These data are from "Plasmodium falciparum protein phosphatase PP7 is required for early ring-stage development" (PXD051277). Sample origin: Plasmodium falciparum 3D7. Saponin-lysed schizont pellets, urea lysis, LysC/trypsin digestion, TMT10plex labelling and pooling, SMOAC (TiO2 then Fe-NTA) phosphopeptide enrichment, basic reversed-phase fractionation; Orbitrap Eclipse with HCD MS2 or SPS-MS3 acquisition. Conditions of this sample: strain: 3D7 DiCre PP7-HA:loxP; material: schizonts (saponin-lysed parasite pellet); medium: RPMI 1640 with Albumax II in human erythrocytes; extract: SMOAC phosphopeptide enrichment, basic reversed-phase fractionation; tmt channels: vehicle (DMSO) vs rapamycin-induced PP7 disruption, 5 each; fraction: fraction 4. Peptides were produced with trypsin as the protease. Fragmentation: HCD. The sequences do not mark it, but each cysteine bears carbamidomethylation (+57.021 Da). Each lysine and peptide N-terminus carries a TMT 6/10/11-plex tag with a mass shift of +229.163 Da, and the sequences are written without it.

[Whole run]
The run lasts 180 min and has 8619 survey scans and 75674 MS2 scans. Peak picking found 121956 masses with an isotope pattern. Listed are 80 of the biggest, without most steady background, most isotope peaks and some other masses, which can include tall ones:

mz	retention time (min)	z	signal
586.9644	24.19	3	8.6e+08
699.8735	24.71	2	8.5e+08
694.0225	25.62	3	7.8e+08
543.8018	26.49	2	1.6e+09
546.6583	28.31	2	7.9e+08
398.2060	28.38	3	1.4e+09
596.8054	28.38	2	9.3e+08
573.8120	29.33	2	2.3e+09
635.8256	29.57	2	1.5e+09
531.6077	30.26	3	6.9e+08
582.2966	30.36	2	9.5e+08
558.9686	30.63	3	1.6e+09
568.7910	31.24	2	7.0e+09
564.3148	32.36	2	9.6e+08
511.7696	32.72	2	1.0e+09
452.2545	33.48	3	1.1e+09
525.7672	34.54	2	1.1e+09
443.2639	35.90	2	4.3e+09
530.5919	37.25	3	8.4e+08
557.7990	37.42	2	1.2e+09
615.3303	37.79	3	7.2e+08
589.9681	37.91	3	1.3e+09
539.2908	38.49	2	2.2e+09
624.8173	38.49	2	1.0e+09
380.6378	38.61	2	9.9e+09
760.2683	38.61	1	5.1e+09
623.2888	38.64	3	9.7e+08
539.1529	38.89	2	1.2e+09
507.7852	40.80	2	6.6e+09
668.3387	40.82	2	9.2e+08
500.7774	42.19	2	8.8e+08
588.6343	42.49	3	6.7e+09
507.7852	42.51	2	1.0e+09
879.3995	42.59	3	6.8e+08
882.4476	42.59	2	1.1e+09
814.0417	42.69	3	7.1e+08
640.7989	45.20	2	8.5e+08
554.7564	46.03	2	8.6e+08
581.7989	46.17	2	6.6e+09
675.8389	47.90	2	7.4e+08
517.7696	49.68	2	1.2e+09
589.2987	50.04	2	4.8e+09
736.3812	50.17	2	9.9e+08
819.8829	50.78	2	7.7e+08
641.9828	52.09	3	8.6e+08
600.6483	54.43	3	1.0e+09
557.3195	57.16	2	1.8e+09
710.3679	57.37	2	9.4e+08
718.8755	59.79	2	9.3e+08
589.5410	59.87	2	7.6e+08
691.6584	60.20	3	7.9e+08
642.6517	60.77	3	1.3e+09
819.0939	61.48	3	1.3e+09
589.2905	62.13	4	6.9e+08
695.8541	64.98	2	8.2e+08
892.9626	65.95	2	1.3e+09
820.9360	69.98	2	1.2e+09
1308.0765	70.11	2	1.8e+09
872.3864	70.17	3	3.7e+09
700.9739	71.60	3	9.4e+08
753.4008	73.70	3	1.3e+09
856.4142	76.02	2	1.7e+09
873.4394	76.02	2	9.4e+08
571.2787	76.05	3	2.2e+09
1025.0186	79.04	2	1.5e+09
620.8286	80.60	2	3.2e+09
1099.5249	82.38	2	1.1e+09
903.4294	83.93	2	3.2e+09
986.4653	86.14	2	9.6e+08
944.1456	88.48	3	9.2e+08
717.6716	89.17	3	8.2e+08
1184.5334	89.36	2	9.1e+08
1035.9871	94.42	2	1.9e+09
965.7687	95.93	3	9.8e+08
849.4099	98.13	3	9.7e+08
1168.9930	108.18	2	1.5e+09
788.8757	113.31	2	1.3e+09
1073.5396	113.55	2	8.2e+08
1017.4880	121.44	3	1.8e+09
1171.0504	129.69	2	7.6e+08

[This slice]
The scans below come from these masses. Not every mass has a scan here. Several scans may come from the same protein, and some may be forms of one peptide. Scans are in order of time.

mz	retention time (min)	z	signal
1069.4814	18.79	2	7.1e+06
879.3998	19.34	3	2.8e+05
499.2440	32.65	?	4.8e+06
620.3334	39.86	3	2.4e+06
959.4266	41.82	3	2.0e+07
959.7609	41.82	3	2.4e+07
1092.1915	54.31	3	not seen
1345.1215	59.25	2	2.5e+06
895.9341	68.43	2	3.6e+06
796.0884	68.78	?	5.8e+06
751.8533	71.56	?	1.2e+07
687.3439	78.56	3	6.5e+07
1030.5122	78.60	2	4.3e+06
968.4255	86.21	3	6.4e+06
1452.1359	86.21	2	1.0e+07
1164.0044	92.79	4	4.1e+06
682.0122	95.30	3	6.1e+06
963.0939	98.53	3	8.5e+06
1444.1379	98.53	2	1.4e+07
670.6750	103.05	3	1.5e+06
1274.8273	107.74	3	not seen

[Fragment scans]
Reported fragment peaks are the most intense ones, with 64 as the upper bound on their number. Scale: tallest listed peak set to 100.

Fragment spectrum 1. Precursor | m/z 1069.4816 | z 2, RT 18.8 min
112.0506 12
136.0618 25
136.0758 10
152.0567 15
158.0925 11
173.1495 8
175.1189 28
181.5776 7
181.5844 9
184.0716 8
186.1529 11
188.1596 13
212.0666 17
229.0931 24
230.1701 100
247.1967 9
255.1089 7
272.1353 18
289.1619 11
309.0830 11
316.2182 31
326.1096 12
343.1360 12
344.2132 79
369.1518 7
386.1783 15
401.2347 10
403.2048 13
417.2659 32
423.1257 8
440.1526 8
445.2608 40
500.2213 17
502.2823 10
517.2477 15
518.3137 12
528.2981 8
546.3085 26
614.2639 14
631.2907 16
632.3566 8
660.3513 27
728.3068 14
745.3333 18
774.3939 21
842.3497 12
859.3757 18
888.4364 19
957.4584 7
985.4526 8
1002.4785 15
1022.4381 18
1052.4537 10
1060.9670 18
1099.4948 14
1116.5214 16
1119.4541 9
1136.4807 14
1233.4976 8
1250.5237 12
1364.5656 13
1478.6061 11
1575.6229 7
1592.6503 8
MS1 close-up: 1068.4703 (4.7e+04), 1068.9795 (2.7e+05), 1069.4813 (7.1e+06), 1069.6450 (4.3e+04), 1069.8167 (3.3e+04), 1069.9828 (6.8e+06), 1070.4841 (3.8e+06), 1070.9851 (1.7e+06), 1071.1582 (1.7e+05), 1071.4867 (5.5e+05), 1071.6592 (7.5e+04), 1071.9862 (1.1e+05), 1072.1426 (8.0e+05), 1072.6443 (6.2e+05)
ID: NTTNNNNNYNNNNNNR
Assignment confidence: 0.99
Protein: Ubiquitin carboxyl-terminal hydrolase, putative (PF3D7_0726500, Q8IBJ1)
Interpreted peaks:
175.1189 y1
289.1619 y2
403.2048 y3
517.2477 y4
631.2907 y5
745.3333 y6
859.3757 y7
1022.4381 y8
1136.4807 y9
1250.5237 y10
1364.5656 y11
1478.6061 y12
1592.6503 y13
344.2132 b1
445.2608 b2
546.3085 b3
660.3513 b4
774.3939 b5
888.4364 b6
1002.4785 b7
1116.5214 b8
158.0925 y1-NH3
272.1353 y2-NH3
386.1783 y3-NH3
500.2213 y4-NH3
614.2639 y5-NH3
728.3068 y6-NH3
842.3497 y7-NH3
1119.4541 y9-NH3
1233.4976 y10-NH3
1575.6229 y13-NH3
528.2981 b3-H2O
985.4526 b7-NH3
1099.4948 b8-NH3
316.2182 a1
417.2659 a2
518.3137 a3
632.3566 a4
1060.9670 precursor-NH3++
229.0931 int NN
343.1360 int NNN
136.0758 imm(Y)
230.1701 intact tag

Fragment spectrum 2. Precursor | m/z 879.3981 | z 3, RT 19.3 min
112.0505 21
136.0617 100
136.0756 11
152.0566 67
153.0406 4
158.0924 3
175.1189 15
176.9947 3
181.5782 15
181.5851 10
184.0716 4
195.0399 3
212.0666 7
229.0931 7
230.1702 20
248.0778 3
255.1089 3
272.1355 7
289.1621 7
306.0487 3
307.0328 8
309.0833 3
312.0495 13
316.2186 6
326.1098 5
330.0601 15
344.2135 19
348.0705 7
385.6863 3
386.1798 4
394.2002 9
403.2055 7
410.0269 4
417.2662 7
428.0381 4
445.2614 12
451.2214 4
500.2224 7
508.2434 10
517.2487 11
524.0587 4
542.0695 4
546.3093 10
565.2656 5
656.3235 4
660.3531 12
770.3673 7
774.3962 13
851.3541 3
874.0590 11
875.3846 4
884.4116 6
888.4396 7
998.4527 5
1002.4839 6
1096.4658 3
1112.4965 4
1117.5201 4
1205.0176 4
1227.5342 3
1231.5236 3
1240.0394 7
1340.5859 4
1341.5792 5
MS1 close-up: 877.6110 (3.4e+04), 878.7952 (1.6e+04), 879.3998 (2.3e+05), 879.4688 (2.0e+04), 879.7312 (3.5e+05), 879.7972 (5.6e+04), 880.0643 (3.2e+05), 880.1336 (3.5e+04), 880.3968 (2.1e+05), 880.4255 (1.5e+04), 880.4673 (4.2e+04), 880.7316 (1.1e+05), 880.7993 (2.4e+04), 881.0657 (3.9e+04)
Compared with scan 1, this peptide measures about 498.22 Da heavier. Shared peaks include scan 1's b4, b5, b6, b7, y1, y2, y3 and y4.
ID: NTTNNNNNYNNNNNNRNNNR
Assignment confidence: 0.99
Protein: Ubiquitin carboxyl-terminal hydrolase, putative (PF3D7_0726500, Q8IBJ1)
Interpreted peaks:
175.1189 y1
289.1621 y2
403.2055 y3
517.2487 y4
394.2002 y6++
451.2214 y7++
508.2434 y8++
565.2656 y9++
1096.4658 y18++
344.2135 b1
445.2614 b2
546.3093 b3
660.3531 b4
774.3962 b5
888.4396 b6
1002.4839 b7
158.0924 y1-NH3
272.1355 y2-NH3
386.1798 y3-NH3
500.2224 y4-NH3
656.3235 y5-NH3
770.3673 y6-NH3
385.6863 y6-NH3++
884.4116 y7-NH3
998.4527 y8-NH3
1112.4965 y9-NH3
1340.5859 y11-NH3
316.2186 a1
417.2662 a2
136.0756 imm(Y)
230.1702 intact tag
1341.5792 y11-NH3 iso1

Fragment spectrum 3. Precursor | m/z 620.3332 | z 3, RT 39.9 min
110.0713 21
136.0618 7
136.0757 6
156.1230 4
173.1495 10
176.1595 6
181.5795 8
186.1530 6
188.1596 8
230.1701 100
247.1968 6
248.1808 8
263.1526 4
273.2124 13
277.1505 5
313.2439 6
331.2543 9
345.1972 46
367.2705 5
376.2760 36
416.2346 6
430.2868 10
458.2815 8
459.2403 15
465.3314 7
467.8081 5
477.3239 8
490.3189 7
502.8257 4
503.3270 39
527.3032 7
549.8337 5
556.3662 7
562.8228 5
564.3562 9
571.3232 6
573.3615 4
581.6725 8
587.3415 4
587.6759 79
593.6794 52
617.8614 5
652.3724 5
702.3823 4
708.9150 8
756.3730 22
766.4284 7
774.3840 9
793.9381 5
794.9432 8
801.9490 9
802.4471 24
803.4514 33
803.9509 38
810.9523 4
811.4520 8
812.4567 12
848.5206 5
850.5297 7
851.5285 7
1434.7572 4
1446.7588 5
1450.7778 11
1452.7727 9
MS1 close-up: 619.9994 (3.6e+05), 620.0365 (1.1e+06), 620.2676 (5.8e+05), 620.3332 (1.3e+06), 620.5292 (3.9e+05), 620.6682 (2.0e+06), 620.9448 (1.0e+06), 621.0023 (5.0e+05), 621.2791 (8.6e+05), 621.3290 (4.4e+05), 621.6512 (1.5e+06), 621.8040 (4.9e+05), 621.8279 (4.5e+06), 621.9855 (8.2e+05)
ID: DIS[+79.9663]NDASNKK
Assignment confidence: 0.99
Protein: Ubiquitin carboxyl-terminal hydrolase, putative (PF3D7_0726500, Q8IBJ1)
Interpreted peaks:
376.2760 y1
367.2705 y2++
467.8081 y4++
503.3270 y5++
617.8614 y7++
345.1972 b1
458.2815 b2
652.3724 y8-H3PO4++
708.9150 y9-H3PO4++
527.3032 b3-H3PO4
756.3730 b5-H3PO4
430.2868 a2
587.6759 precursor-H3PO4+++
230.1701 intact tag

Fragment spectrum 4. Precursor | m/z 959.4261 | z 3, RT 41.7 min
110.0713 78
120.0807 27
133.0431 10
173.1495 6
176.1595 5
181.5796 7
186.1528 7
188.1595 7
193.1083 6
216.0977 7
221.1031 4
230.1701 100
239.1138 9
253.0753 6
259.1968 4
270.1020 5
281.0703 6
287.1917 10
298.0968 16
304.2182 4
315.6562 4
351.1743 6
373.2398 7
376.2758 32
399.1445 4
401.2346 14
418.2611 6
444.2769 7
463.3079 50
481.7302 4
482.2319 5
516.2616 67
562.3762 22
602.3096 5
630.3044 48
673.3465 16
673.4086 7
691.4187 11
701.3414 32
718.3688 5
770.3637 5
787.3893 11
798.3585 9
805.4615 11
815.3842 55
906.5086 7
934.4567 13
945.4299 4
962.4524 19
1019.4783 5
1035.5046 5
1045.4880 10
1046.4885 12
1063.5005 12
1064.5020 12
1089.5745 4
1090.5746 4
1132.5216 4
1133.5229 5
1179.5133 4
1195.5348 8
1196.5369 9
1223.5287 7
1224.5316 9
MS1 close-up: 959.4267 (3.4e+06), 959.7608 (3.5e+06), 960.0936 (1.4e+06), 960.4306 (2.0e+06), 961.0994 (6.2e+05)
ID: GNDNANFTCHTNNS[+79.9663]NTNEVSK
Assignment confidence: 0.75
Other possibilities: GNDNANFTCHT[+79.9663]NNSNTNEVSK [0.15]
Protein: Ubiquitin carboxyl-terminal hydrolase, putative (PF3D7_0726500, Q8IBJ1)
Interpreted peaks under the best match:
376.2758 y1
463.3079 y2
562.3762 y3
691.4187 y4
805.4615 y5
906.5086 y6
287.1917 b1
401.2346 b2
516.2616 b3
630.3044 b4
701.3414 b5
815.3842 b6
962.4524 b7
1063.5005 b8
1223.5287 b9
673.4086 y4-H2O
1089.5745 y8-H3PO4
602.3096 y9-H3PO4++
798.3585 b6-NH3
945.4299 b7-NH3
1045.4880 b8-H2O
259.1968 a1
373.2398 a2
673.3465 a5
787.3893 a6
934.4567 a7
1035.5046 a8
1195.5348 a9
216.0977 int TN
221.1031 int HT-H2O
239.1138 int HT
270.1020 int CH-CO
298.0968 int CH
399.1445 int TCH
110.0713 imm(H)
120.0807 imm(F)
133.0431 imm(C(cam))
230.1701 intact tag
1046.4885 b8-H2O iso1
1064.5020 b8 iso1
1090.5746 y8-H3PO4 iso1
1196.5369 a9 iso1
1224.5316 b9 iso1

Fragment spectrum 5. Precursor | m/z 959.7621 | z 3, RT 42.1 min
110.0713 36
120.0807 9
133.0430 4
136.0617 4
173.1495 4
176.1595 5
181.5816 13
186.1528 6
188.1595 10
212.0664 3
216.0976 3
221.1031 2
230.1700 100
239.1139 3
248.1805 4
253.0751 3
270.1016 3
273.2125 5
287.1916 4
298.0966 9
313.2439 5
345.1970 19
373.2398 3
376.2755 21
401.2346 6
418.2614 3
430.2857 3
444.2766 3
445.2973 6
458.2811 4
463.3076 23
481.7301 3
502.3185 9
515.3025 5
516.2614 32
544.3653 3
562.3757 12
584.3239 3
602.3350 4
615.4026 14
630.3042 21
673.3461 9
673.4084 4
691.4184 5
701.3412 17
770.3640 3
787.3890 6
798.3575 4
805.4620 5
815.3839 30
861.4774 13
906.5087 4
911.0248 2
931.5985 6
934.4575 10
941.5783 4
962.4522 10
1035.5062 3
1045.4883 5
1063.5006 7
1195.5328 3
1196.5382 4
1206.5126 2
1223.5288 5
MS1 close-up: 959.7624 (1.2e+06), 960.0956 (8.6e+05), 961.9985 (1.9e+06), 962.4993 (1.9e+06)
ID: GNDNANFTCHTNNS[+79.9663]NTNEVSK with an M+1 precursor
Assignment confidence: 0.55
Other possibilities: GNDNANFTCHT[+79.9663]NNSNTNEVSK with an M+1 precursor [0.40]
Protein: Ubiquitin carboxyl-terminal hydrolase, putative (PF3D7_0726500, Q8IBJ1)
Interpreted peaks under the best match:
376.2755 y1
463.3076 y2
562.3757 y3
691.4184 y4
805.4620 y5
906.5087 y6
287.1916 b1
401.2346 b2
516.2614 b3
630.3042 b4
701.3412 b5
815.3839 b6
962.4522 b7
1063.5006 b8
1223.5288 b9
445.2973 y2-H2O
544.3653 y3-H2O
673.4084 y4-H2O
798.3575 b6-NH3
1045.4883 b8-H2O
1206.5126 b9-NH3
373.2398 a2
673.3461 a5
787.3890 a6
934.4575 a7
1035.5062 a8
1195.5328 a9
216.0976 int TN
221.1031 int HT-H2O
239.1139 int HT
270.1016 int CH-CO
298.0966 int CH
110.0713 imm(H)
120.0807 imm(F)
133.0430 imm(C(cam))
230.1700 intact tag
1196.5382 a9 iso1

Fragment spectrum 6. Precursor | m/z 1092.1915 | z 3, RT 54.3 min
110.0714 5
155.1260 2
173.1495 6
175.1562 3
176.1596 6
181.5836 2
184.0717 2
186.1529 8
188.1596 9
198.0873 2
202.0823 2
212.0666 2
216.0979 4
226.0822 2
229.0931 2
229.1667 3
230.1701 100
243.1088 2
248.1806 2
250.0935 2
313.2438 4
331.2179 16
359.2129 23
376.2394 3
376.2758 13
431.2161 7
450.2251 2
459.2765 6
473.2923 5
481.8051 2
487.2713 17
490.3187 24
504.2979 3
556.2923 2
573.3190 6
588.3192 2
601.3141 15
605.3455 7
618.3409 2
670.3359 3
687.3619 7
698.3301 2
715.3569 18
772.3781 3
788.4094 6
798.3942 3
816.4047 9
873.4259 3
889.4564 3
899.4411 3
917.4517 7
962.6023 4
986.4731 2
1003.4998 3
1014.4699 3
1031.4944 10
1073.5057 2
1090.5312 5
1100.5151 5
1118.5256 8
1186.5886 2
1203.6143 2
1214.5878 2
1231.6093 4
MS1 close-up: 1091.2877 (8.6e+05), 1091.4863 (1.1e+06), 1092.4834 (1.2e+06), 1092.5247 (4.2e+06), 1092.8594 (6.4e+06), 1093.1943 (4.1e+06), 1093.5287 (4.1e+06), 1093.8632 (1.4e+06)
ID: EQNNTTNSLIDS[+79.9663]DTNNNEKNNK
Assignment confidence: 0.55
Other possibilities: EQNNTTNSLIDSDT[+79.9663]NNNEKNNK [0.35]
Protein: Ubiquitin carboxyl-terminal hydrolase, putative (PF3D7_0726500, Q8IBJ1)
Interpreted peaks under the best match:
376.2758 y1
490.3187 y2
359.2129 b1
487.2713 b2
601.3141 b3
715.3569 b4
816.4047 b5
917.4517 b6
1031.4944 b7
1118.5256 b8
1231.6093 b9
473.2923 y2-NH3
698.3301 b4-NH3
798.3942 b5-H2O
899.4411 b6-H2O
1014.4699 b7-NH3
1100.5151 b8-H2O
1214.5878 b9-NH3
331.2179 a1
459.2765 a2
573.3190 a3
687.3619 a4
788.4094 a5
889.4564 a6
1003.4998 a7
1090.5312 a8
1203.6143 a9
184.0717 int NS-H2O
198.0873 int NT-H2O
202.0823 int NS
216.0979 int NT
229.0931 int NN
243.1088 int QN
230.1701 intact tag

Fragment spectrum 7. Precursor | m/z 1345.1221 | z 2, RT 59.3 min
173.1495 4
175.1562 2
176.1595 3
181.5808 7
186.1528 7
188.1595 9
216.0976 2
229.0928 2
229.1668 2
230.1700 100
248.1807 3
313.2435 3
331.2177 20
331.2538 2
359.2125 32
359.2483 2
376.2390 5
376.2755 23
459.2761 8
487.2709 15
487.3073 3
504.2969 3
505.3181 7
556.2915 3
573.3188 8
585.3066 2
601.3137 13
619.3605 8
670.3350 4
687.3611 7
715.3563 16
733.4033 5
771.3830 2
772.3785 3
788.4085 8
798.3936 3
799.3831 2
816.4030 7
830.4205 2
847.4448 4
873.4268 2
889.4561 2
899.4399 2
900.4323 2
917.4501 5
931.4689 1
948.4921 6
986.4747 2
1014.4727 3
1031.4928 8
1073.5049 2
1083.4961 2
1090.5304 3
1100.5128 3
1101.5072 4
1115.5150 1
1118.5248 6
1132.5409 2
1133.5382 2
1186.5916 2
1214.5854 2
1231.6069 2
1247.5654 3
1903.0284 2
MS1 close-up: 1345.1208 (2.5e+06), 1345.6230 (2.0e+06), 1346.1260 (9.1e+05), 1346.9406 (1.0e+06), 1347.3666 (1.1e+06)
ID: EQNNTTNSLIDS[+79.9663]DTNNNEK
Assignment confidence: 0.99
Protein: Ubiquitin carboxyl-terminal hydrolase, putative (PF3D7_0726500, Q8IBJ1)
Interpreted peaks:
376.2755 y1
505.3181 y2
619.3605 y3
733.4033 y4
847.4448 y5
948.4921 y6
359.2125 b1
487.2709 b2
601.3137 b3
715.3563 b4
816.4030 b5
917.4501 b6
1031.4928 b7
1118.5248 b8
1231.6069 b9
359.2483 y1-NH3
487.3073 y2-H2O
830.4205 y5-NH3
931.4689 y6-NH3
1132.5409 y8-H3PO4
1247.5654 y9-H3PO4
798.3936 b5-H2O
799.3831 b5-NH3
899.4399 b6-H2O
900.4323 b6-NH3
1014.4727 b7-NH3
1100.5128 b8-H2O
1101.5072 b8-NH3
1214.5854 b9-NH3
331.2177 a1
459.2761 a2
573.3188 a3
687.3611 a4
788.4085 a5
889.4561 a6
1090.5304 a8
216.0976 int NT
229.0928 int NN
230.1700 intact tag
1133.5382 y8-H3PO4 iso1

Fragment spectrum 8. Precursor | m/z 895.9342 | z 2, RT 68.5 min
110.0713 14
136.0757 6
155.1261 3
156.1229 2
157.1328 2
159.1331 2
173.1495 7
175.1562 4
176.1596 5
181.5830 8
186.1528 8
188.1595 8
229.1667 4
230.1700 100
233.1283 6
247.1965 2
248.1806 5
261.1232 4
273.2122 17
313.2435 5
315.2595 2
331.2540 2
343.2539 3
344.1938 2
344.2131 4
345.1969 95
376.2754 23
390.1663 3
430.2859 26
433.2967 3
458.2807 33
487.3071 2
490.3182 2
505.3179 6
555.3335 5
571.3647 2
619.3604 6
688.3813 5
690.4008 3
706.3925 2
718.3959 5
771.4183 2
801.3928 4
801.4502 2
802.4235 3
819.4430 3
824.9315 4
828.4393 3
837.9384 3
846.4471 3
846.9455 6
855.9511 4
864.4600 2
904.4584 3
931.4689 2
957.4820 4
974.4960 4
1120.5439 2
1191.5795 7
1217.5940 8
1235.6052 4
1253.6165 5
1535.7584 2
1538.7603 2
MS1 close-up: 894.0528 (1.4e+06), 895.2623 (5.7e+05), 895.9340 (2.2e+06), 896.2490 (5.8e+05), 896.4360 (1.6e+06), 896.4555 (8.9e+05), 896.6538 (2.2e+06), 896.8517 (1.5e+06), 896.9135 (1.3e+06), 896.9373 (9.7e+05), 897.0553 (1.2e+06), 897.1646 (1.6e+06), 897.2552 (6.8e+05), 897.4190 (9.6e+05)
ID: DIPYEGT[+79.9663]SNEK
Assignment confidence: 0.60
Other possibilities: DIPYEGTS[+79.9663]NEK [0.40]
Protein: Ubiquitin carboxyl-terminal hydrolase, putative (PF3D7_0726500, Q8IBJ1)
Interpreted peaks under the best match:
376.2754 y1
505.3179 y2
619.3604 y3
706.3925 y4
345.1969 b1
458.2807 b2
555.3335 b3
718.3959 b4
904.4584 b6
487.3071 y2-H2O
688.3813 y4-H2O
846.4471 y6-H3PO4
1235.6052 y9-H3PO4
430.2859 a2
690.4008 a4
846.9455 precursor-H3PO4++
233.1283 int PY-CO
261.1232 int PY
390.1663 int PYE
136.0757 imm(Y)
230.1700 intact tag

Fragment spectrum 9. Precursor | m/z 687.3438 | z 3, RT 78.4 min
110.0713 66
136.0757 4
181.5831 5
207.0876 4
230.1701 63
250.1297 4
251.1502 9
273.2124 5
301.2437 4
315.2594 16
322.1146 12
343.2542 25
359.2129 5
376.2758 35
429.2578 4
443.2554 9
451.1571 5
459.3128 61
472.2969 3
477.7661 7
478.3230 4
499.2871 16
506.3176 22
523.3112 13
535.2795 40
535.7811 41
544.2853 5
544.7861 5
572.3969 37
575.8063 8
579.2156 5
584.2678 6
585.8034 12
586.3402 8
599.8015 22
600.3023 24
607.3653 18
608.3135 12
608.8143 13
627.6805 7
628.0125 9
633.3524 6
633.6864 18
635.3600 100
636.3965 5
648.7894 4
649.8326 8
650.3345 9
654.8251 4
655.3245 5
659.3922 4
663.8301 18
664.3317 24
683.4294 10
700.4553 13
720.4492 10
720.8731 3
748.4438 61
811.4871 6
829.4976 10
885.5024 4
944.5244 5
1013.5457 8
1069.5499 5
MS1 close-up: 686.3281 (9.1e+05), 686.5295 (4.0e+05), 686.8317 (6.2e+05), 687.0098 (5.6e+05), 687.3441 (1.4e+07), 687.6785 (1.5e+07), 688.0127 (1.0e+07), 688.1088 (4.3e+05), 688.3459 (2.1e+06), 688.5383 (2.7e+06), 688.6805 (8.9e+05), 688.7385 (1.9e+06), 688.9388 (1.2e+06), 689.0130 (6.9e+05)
ID: IYELHS[+79.9663]DEQLM[+15.9949]K
Assignment confidence: 0.99
Protein: Ubiquitin carboxyl-terminal hydrolase, putative (PF3D7_0726500, Q8IBJ1)
Interpreted peaks:
376.2758 y1
523.3112 y2
636.3965 y3
343.2542 b1
506.3176 b2
635.3600 b3
748.4438 b4
885.5024 b5
443.2554 b5++
584.2678 b7++
648.7894 b8++
459.3128 y2-CH4SO
572.3969 y3-CH4SO
700.4553 y4-CH4SO
829.4976 y5-CH4SO
944.5244 y6-CH4SO
477.7661 b6-H3PO4++
1069.5499 b7-H3PO4
535.2795 b7-H3PO4++
599.8015 b8-H3PO4++
663.8301 b9-H3PO4++
315.2594 a1
478.3230 a2
607.3653 a3
720.4492 a4
251.1502 int LH
110.0713 imm(H)
136.0757 imm(Y)
230.1701 intact tag
535.7811 b7-H3PO4++ iso1
600.3023 b8-H3PO4++ iso1
664.3317 b9-H3PO4++ iso1

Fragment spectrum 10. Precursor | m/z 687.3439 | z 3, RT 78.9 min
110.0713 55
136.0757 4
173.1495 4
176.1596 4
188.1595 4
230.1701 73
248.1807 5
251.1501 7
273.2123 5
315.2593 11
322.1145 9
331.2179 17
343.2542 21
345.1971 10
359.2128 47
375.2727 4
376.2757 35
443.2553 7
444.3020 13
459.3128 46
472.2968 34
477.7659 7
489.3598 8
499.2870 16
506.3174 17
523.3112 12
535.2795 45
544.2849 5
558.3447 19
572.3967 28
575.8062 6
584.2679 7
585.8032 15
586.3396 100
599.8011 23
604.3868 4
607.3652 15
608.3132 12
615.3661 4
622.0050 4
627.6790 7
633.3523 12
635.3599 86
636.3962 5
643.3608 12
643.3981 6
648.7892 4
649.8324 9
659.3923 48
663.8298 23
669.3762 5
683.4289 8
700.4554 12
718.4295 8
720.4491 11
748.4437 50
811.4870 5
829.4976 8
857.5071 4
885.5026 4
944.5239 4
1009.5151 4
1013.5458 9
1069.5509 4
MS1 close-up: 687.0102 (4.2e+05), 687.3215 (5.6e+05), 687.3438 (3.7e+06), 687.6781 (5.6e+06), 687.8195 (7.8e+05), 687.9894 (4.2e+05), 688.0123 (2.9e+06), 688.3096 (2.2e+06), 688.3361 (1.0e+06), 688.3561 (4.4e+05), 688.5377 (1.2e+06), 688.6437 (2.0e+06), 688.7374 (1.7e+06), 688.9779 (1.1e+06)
The same precursor as scan 9. The peaks in common include scan 9's b4, b5, b5++, b7++, b8++, y1, y2 and y3.
ID: IYELHS[+79.9663]DEQLM[+15.9949]K
Assignment confidence: 0.99
Protein: Ubiquitin carboxyl-terminal hydrolase, putative (PF3D7_0726500, Q8IBJ1)
Interpreted peaks:
376.2757 y1
523.3112 y2
636.3962 y3
343.2542 b1
506.3174 b2
635.3599 b3
748.4437 b4
885.5026 b5
443.2553 b5++
584.2679 b7++
648.7892 b8++
459.3128 y2-CH4SO
572.3967 y3-CH4SO
700.4554 y4-CH4SO
829.4976 y5-CH4SO
944.5239 y6-CH4SO
477.7659 b6-H3PO4++
1069.5509 b7-H3PO4
535.2795 b7-H3PO4++
599.8011 b8-H3PO4++
663.8298 b9-H3PO4++
315.2593 a1
607.3652 a3
720.4491 a4
857.5071 a5
110.0713 imm(H)
136.0757 imm(Y)
230.1701 intact tag

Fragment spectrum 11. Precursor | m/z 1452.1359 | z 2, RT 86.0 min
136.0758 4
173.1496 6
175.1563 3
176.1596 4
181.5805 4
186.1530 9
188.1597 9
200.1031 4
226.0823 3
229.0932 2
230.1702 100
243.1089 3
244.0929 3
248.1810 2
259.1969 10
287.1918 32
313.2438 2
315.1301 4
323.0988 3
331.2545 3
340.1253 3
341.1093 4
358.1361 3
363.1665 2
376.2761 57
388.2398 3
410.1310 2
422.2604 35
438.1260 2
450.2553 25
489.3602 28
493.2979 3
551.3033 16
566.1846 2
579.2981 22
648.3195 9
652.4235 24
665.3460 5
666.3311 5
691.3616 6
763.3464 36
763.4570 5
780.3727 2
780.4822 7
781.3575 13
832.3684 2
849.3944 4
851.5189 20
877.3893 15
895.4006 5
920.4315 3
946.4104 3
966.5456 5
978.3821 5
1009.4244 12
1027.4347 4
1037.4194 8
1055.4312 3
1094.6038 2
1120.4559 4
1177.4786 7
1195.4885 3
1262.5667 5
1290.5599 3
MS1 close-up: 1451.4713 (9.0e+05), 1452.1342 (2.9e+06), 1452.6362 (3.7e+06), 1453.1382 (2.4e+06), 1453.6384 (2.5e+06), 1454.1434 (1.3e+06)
ID: GYES[+79.9663]DNCM[+15.9949]GLENNQDAQYLK
Assignment confidence: 0.99
Protein: Ubiquitin carboxyl-terminal hydrolase, putative (PF3D7_0726500, Q8IBJ1)
Interpreted peaks:
376.2761 y1
489.3602 y2
652.4235 y3
780.4822 y4
851.5189 y5
966.5456 y6
1094.6038 y7
287.1918 b1
450.2553 b2
579.2981 b3
763.4570 y4-NH3
648.3195 b4-H3PO4
763.3464 b5-H3PO4
877.3893 b6-H3PO4
1037.4194 b7-H3PO4
259.1969 a1
422.2604 a2
551.3033 a3
200.1031 int AQ
226.0823 int EN-H2O
229.0932 int NN
243.1089 int NQ
244.0929 int EN
315.1301 int QDA
340.1253 int ENN-H2O
358.1361 int ENN
363.1665 int AQY
136.0758 imm(Y)
230.1702 intact tag

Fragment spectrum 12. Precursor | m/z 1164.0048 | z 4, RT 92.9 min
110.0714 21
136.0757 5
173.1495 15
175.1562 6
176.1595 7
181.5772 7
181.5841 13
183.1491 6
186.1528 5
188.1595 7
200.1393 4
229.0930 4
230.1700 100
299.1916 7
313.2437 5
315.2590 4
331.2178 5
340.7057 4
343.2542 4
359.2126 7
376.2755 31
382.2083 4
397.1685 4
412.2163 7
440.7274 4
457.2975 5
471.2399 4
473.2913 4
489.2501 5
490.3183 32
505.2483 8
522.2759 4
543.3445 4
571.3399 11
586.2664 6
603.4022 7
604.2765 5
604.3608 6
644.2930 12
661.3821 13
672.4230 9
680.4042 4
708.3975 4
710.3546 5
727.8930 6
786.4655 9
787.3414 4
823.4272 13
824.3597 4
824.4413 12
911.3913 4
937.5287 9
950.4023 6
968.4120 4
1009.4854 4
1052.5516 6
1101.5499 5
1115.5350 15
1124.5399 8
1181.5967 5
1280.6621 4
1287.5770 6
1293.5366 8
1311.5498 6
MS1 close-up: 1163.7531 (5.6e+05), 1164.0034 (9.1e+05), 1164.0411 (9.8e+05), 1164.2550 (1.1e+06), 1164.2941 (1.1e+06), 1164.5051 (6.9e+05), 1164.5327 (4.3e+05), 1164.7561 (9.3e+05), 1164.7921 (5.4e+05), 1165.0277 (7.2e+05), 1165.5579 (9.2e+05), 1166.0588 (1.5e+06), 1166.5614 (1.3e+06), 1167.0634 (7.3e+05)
ID: INNHDGEYDMTSGHPIGNM[+15.9949]NNTENINNIDS[+79.9663]MNS[+79.9663]INK with an M+1 precursor
Assignment confidence: 0.35
Other possibilities: INNHDGEYDMTS[+79.9663]GHPIGNM[+15.9949]NNTENINNIDSMNS[+79.9663]INK with an M+1 precursor [0.20]; INNHDGEYDMTSGHPIGNM[+15.9949]NNT[+79.9663]ENINNIDSMNS[+79.9663]INK with an M+1 precursor [0.20]; INNHDGEYDMT[+79.9663]SGHPIGNM[+15.9949]NNTENINNIDSMNS[+79.9663]INK with an M+1 precursor [0.10]
Protein: Ubiquitin carboxyl-terminal hydrolase, putative (PF3D7_0726500, Q8IBJ1)
Interpreted peaks under the best match:
376.2755 y1
490.3183 y2
603.4022 y3
343.2542 b1
457.2975 b2
571.3399 b3
708.3975 b4
823.4272 b5
412.2163 b5++
440.7274 b6++
1009.4854 b7
505.2483 b7++
1287.5770 b9
644.2930 b9++
473.2913 y2-NH3
672.4230 y4-H3PO4
786.4655 y5-H3PO4
315.2590 a1
543.3445 a3
680.4042 a4
382.2083 int PIGN
110.0714 imm(H)
136.0757 imm(Y)
230.1700 intact tag

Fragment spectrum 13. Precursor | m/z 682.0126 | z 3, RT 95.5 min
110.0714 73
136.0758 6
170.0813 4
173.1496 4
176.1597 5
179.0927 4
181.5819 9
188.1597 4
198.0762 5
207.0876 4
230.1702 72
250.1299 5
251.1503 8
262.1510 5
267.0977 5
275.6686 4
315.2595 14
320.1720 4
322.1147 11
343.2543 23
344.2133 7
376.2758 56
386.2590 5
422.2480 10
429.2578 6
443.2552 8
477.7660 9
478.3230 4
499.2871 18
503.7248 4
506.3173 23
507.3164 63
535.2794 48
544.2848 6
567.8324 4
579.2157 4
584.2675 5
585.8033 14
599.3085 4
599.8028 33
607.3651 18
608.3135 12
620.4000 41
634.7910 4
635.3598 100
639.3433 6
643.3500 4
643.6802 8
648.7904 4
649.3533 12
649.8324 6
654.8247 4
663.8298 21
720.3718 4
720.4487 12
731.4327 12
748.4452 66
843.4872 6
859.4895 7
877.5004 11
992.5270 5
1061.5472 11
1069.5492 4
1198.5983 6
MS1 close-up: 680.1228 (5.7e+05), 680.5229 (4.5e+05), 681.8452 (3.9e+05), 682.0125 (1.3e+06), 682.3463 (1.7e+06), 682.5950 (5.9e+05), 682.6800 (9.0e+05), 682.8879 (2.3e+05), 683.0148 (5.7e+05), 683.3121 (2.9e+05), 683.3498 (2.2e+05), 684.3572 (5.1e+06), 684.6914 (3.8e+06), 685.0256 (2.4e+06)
Relative to scan 9, the neutral mass is about 15.99 Da lighter. The peaks in common include scan 9's b1, b2, b3, b4, b5++, b7++, b8++ and y1. Moved by the same mass: scan 9's y2 to 507.3164, y3 to 620.4000.
ID: IYELHS[+79.9663]DEQLMK
Assignment confidence: 0.99
Protein: Ubiquitin carboxyl-terminal hydrolase, putative (PF3D7_0726500, Q8IBJ1)
Interpreted peaks:
376.2758 y1
507.3164 y2
620.4000 y3
877.5004 y5
992.5270 y6
343.2543 b1
506.3173 b2
635.3598 b3
748.4452 b4
443.2552 b5++
584.2675 b7++
648.7904 b8++
731.4327 y4-NH3
859.4895 y5-H2O
1061.5472 y7-H3PO4
477.7660 b6-H3PO4++
1069.5492 b7-H3PO4
535.2794 b7-H3PO4++
1198.5983 b8-H3PO4
599.8028 b8-H3PO4++
663.8298 b9-H3PO4++
720.3718 b10-H3PO4++
315.2595 a1
478.3230 a2
607.3651 a3
720.4487 a4
649.3533 precursor-H3PO4+++
251.1503 int LH
110.0714 imm(H)
136.0758 imm(Y)
230.1702 intact tag

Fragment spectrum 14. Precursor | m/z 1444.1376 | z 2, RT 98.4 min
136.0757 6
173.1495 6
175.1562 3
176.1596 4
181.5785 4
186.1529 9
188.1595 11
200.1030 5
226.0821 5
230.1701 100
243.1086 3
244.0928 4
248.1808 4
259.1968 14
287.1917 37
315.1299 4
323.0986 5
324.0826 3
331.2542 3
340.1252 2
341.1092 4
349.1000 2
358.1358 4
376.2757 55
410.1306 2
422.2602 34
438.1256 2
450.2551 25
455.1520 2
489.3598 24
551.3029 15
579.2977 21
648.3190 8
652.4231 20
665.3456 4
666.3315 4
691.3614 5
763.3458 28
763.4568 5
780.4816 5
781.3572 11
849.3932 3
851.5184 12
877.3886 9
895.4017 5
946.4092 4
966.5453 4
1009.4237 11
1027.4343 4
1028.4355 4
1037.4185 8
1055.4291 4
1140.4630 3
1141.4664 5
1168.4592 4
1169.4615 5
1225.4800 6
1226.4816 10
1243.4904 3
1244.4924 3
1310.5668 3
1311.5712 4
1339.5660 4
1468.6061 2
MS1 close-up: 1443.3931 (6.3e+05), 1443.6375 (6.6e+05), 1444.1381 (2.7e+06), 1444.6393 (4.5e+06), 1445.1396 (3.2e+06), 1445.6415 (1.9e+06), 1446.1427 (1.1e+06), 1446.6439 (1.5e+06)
Relative to scan 11, the neutral mass is about 16.00 Da lighter. Recurring here: scan 11's b2, b3, y1, y2, y3, y4, y5 and y6.
ID: GYES[+79.9663]DNCMGLENNQDAQYLK
Assignment confidence: 0.99
Protein: Ubiquitin carboxyl-terminal hydrolase, putative (PF3D7_0726500, Q8IBJ1)
Interpreted peaks:
376.2757 y1
489.3598 y2
652.4231 y3
780.4816 y4
851.5184 y5
966.5453 y6
287.1917 b1
450.2551 b2
579.2977 b3
763.4568 y4-NH3
648.3190 b4-H3PO4
763.3458 b5-H3PO4
877.3886 b6-H3PO4
1037.4185 b7-H3PO4
1168.4592 b8-H3PO4
1225.4800 b9-H3PO4
259.1968 a1
422.2602 a2
551.3029 a3
200.1030 int AQ
226.0821 int EN-H2O
243.1086 int NQ
244.0928 int EN
315.1299 int QDA
340.1252 int ENN-H2O
349.1000 int CMG
358.1358 int ENN
136.0757 imm(Y)
230.1701 intact tag
1169.4615 b8-H3PO4 iso1

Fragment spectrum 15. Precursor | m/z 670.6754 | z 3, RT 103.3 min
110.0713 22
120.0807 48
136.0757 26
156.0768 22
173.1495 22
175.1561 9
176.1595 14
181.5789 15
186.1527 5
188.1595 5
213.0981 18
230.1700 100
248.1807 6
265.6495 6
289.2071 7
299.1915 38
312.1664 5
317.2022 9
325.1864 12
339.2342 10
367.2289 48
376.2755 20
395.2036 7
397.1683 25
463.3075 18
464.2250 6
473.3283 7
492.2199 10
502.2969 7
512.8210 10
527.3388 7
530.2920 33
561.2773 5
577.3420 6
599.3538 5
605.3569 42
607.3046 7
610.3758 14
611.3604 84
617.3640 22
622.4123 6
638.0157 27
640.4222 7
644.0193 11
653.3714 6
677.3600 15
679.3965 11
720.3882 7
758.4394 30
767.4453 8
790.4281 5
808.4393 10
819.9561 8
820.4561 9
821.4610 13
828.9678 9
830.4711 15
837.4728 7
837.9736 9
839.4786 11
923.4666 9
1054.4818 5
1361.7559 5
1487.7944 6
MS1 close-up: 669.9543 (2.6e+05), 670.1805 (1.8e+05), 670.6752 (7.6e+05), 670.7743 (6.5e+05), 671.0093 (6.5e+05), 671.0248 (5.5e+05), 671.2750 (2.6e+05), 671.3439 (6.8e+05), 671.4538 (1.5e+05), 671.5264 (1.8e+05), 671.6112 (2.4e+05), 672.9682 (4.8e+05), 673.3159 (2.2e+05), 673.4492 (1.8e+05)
ID: S[+79.9663]PLLLRDES[+79.9663]FSK
Assignment confidence: 0.99
Protein: Ubiquitin carboxyl-terminal hydrolase, putative (PF3D7_0726500, Q8IBJ1)
Interpreted peaks:
376.2755 y1
463.3075 y2
610.3758 y3
397.1683 b1
607.3046 b3
720.3882 b4
679.3965 y4-H3PO4
808.4393 y5-H3PO4
923.4666 y6-H3PO4
653.3714 y9-H3PO4++
758.4394 y11-H3PO4++
622.4123 b4-H3PO4
638.0157 precursor-H3PO4+++
120.0807 imm(F)
230.1700 intact tag

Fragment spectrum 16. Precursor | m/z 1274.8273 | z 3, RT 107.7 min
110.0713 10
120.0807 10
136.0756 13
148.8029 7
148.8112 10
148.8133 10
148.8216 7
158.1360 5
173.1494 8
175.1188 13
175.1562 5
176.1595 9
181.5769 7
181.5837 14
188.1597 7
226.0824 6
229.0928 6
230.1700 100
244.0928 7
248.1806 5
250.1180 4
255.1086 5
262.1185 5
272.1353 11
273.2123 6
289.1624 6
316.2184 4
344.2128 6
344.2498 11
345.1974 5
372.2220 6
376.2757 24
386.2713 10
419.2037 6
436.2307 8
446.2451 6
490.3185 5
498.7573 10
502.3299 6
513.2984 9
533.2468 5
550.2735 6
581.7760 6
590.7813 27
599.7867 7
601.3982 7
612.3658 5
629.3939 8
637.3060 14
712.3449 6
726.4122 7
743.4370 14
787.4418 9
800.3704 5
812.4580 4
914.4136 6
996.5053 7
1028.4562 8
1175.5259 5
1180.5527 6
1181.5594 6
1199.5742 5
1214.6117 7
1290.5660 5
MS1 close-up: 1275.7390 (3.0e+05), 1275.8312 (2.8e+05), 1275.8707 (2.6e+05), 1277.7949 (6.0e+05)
ID: RGSVNS[+79.9663]S[+79.9663]DS[+79.9663]DLENGTNEGMNNFNNYSNFNR
Assignment confidence: 0.40
Other possibilities: RGSVNSS[+79.9663]DS[+79.9663]DLENGT[+79.9663]NEGMNNFNNYSNFNR [0.15]; RGSVNS[+79.9663]SDS[+79.9663]DLENGT[+79.9663]NEGMNNFNNYSNFNR [0.10]; RGSVNS[+79.9663]S[+79.9663]DSDLENGT[+79.9663]NEGMNNFNNYSNFNR [0.10]
Protein: Ubiquitin carboxyl-terminal hydrolase, putative (PF3D7_0726500, Q8IBJ1), if the peptide is right
Interpreted peaks under the best match:
175.1188 y1
289.1624 y2
436.2307 y3
550.2735 y4
637.3060 y5
800.3704 y6
914.4136 y7
1028.4562 y8
1175.5259 y9
386.2713 b1
629.3939 b4
743.4370 b5
372.2220 b5++
272.1353 y2-NH3
419.2037 y3-NH3
533.2468 y4-NH3
513.2984 b3-NH3
612.3658 b4-NH3
726.4122 b5-NH3
812.4580 b6-H3PO4
502.3299 a3
601.3982 a4
120.0807 imm(F)
136.0756 imm(Y)
230.1700 intact tag

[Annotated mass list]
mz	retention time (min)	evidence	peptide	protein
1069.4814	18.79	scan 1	NTTNNNNNYNNNNNNR	Ubiquitin carboxyl-terminal hydrolase, putative (Q8IBJ1)
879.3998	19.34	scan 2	NTTNNNNNYNNNNNNRNNNR	Ubiquitin carboxyl-terminal hydrolase, putative (Q8IBJ1)
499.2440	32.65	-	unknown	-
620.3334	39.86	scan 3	DIS[+79.9663]NDASNKK	Ubiquitin carboxyl-terminal hydrolase, putative (Q8IBJ1)
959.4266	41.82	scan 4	GNDNANFTCHTNNS[+79.9663]NTNEVSK (site uncertain)	Ubiquitin carboxyl-terminal hydrolase, putative (Q8IBJ1)
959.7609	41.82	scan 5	GNDNANFTCHTNNS[+79.9663]NTNEVSK with an M+1 precursor (site uncertain)	Ubiquitin carboxyl-terminal hydrolase, putative (Q8IBJ1)
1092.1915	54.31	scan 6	EQNNTTNSLIDS[+79.9663]DTNNNEKNNK (site uncertain)	Ubiquitin carboxyl-terminal hydrolase, putative (Q8IBJ1)
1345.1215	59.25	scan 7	EQNNTTNSLIDS[+79.9663]DTNNNEK	Ubiquitin carboxyl-terminal hydrolase, putative (Q8IBJ1)
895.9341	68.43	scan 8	DIPYEGT[+79.9663]SNEK (site uncertain)	Ubiquitin carboxyl-terminal hydrolase, putative (Q8IBJ1)
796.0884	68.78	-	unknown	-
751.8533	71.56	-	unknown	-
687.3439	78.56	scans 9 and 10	IYELHS[+79.9663]DEQLM[+15.9949]K	Ubiquitin carboxyl-terminal hydrolase, putative (Q8IBJ1)
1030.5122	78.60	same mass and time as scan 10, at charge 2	IYELHS[+79.9663]DEQLM[+15.9949]K	Ubiquitin carboxyl-terminal hydrolase, putative (Q8IBJ1)
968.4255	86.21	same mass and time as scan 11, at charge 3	GYES[+79.9663]DNCM[+15.9949]GLENNQDAQYLK	Ubiquitin carboxyl-terminal hydrolase, putative (Q8IBJ1)
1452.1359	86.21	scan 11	GYES[+79.9663]DNCM[+15.9949]GLENNQDAQYLK	Ubiquitin carboxyl-terminal hydrolase, putative (Q8IBJ1)
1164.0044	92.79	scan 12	INNHDGEYDMTSGHPIGNM[+15.9949]NNTENINNIDS[+79.9663]MNS[+79.9663]INK with an M+1 precursor (site uncertain)	Ubiquitin carboxyl-terminal hydrolase, putative (Q8IBJ1)
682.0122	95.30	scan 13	IYELHS[+79.9663]DEQLMK	Ubiquitin carboxyl-terminal hydrolase, putative (Q8IBJ1)
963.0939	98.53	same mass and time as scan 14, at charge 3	GYES[+79.9663]DNCMGLENNQDAQYLK	Ubiquitin carboxyl-terminal hydrolase, putative (Q8IBJ1)
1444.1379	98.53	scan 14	GYES[+79.9663]DNCMGLENNQDAQYLK	Ubiquitin carboxyl-terminal hydrolase, putative (Q8IBJ1)
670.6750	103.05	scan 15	S[+79.9663]PLLLRDES[+79.9663]FSK	Ubiquitin carboxyl-terminal hydrolase, putative (Q8IBJ1)
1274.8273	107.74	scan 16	RGSVNS[+79.9663]S[+79.9663]DS[+79.9663]DLENGTNEGMNNFNNYSNFNR (only a guess)	Ubiquitin carboxyl-terminal hydrolase, putative (Q8IBJ1), if the peptide is right

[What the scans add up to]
- Scans 1, 2, 3, 4, 5, 6, 7, 8, 9, 10, 11, 12, 13, 14 and 15: 11 peptides of Ubiquitin carboxyl-terminal hydrolase, putative (PF3D7_0726500, Q8IBJ1). These scans cover residues 370-389, 501-531, 566-599, 649-669, 774-821 and 1346-1355 of its 3183 residues. Scan 16 may belong here too.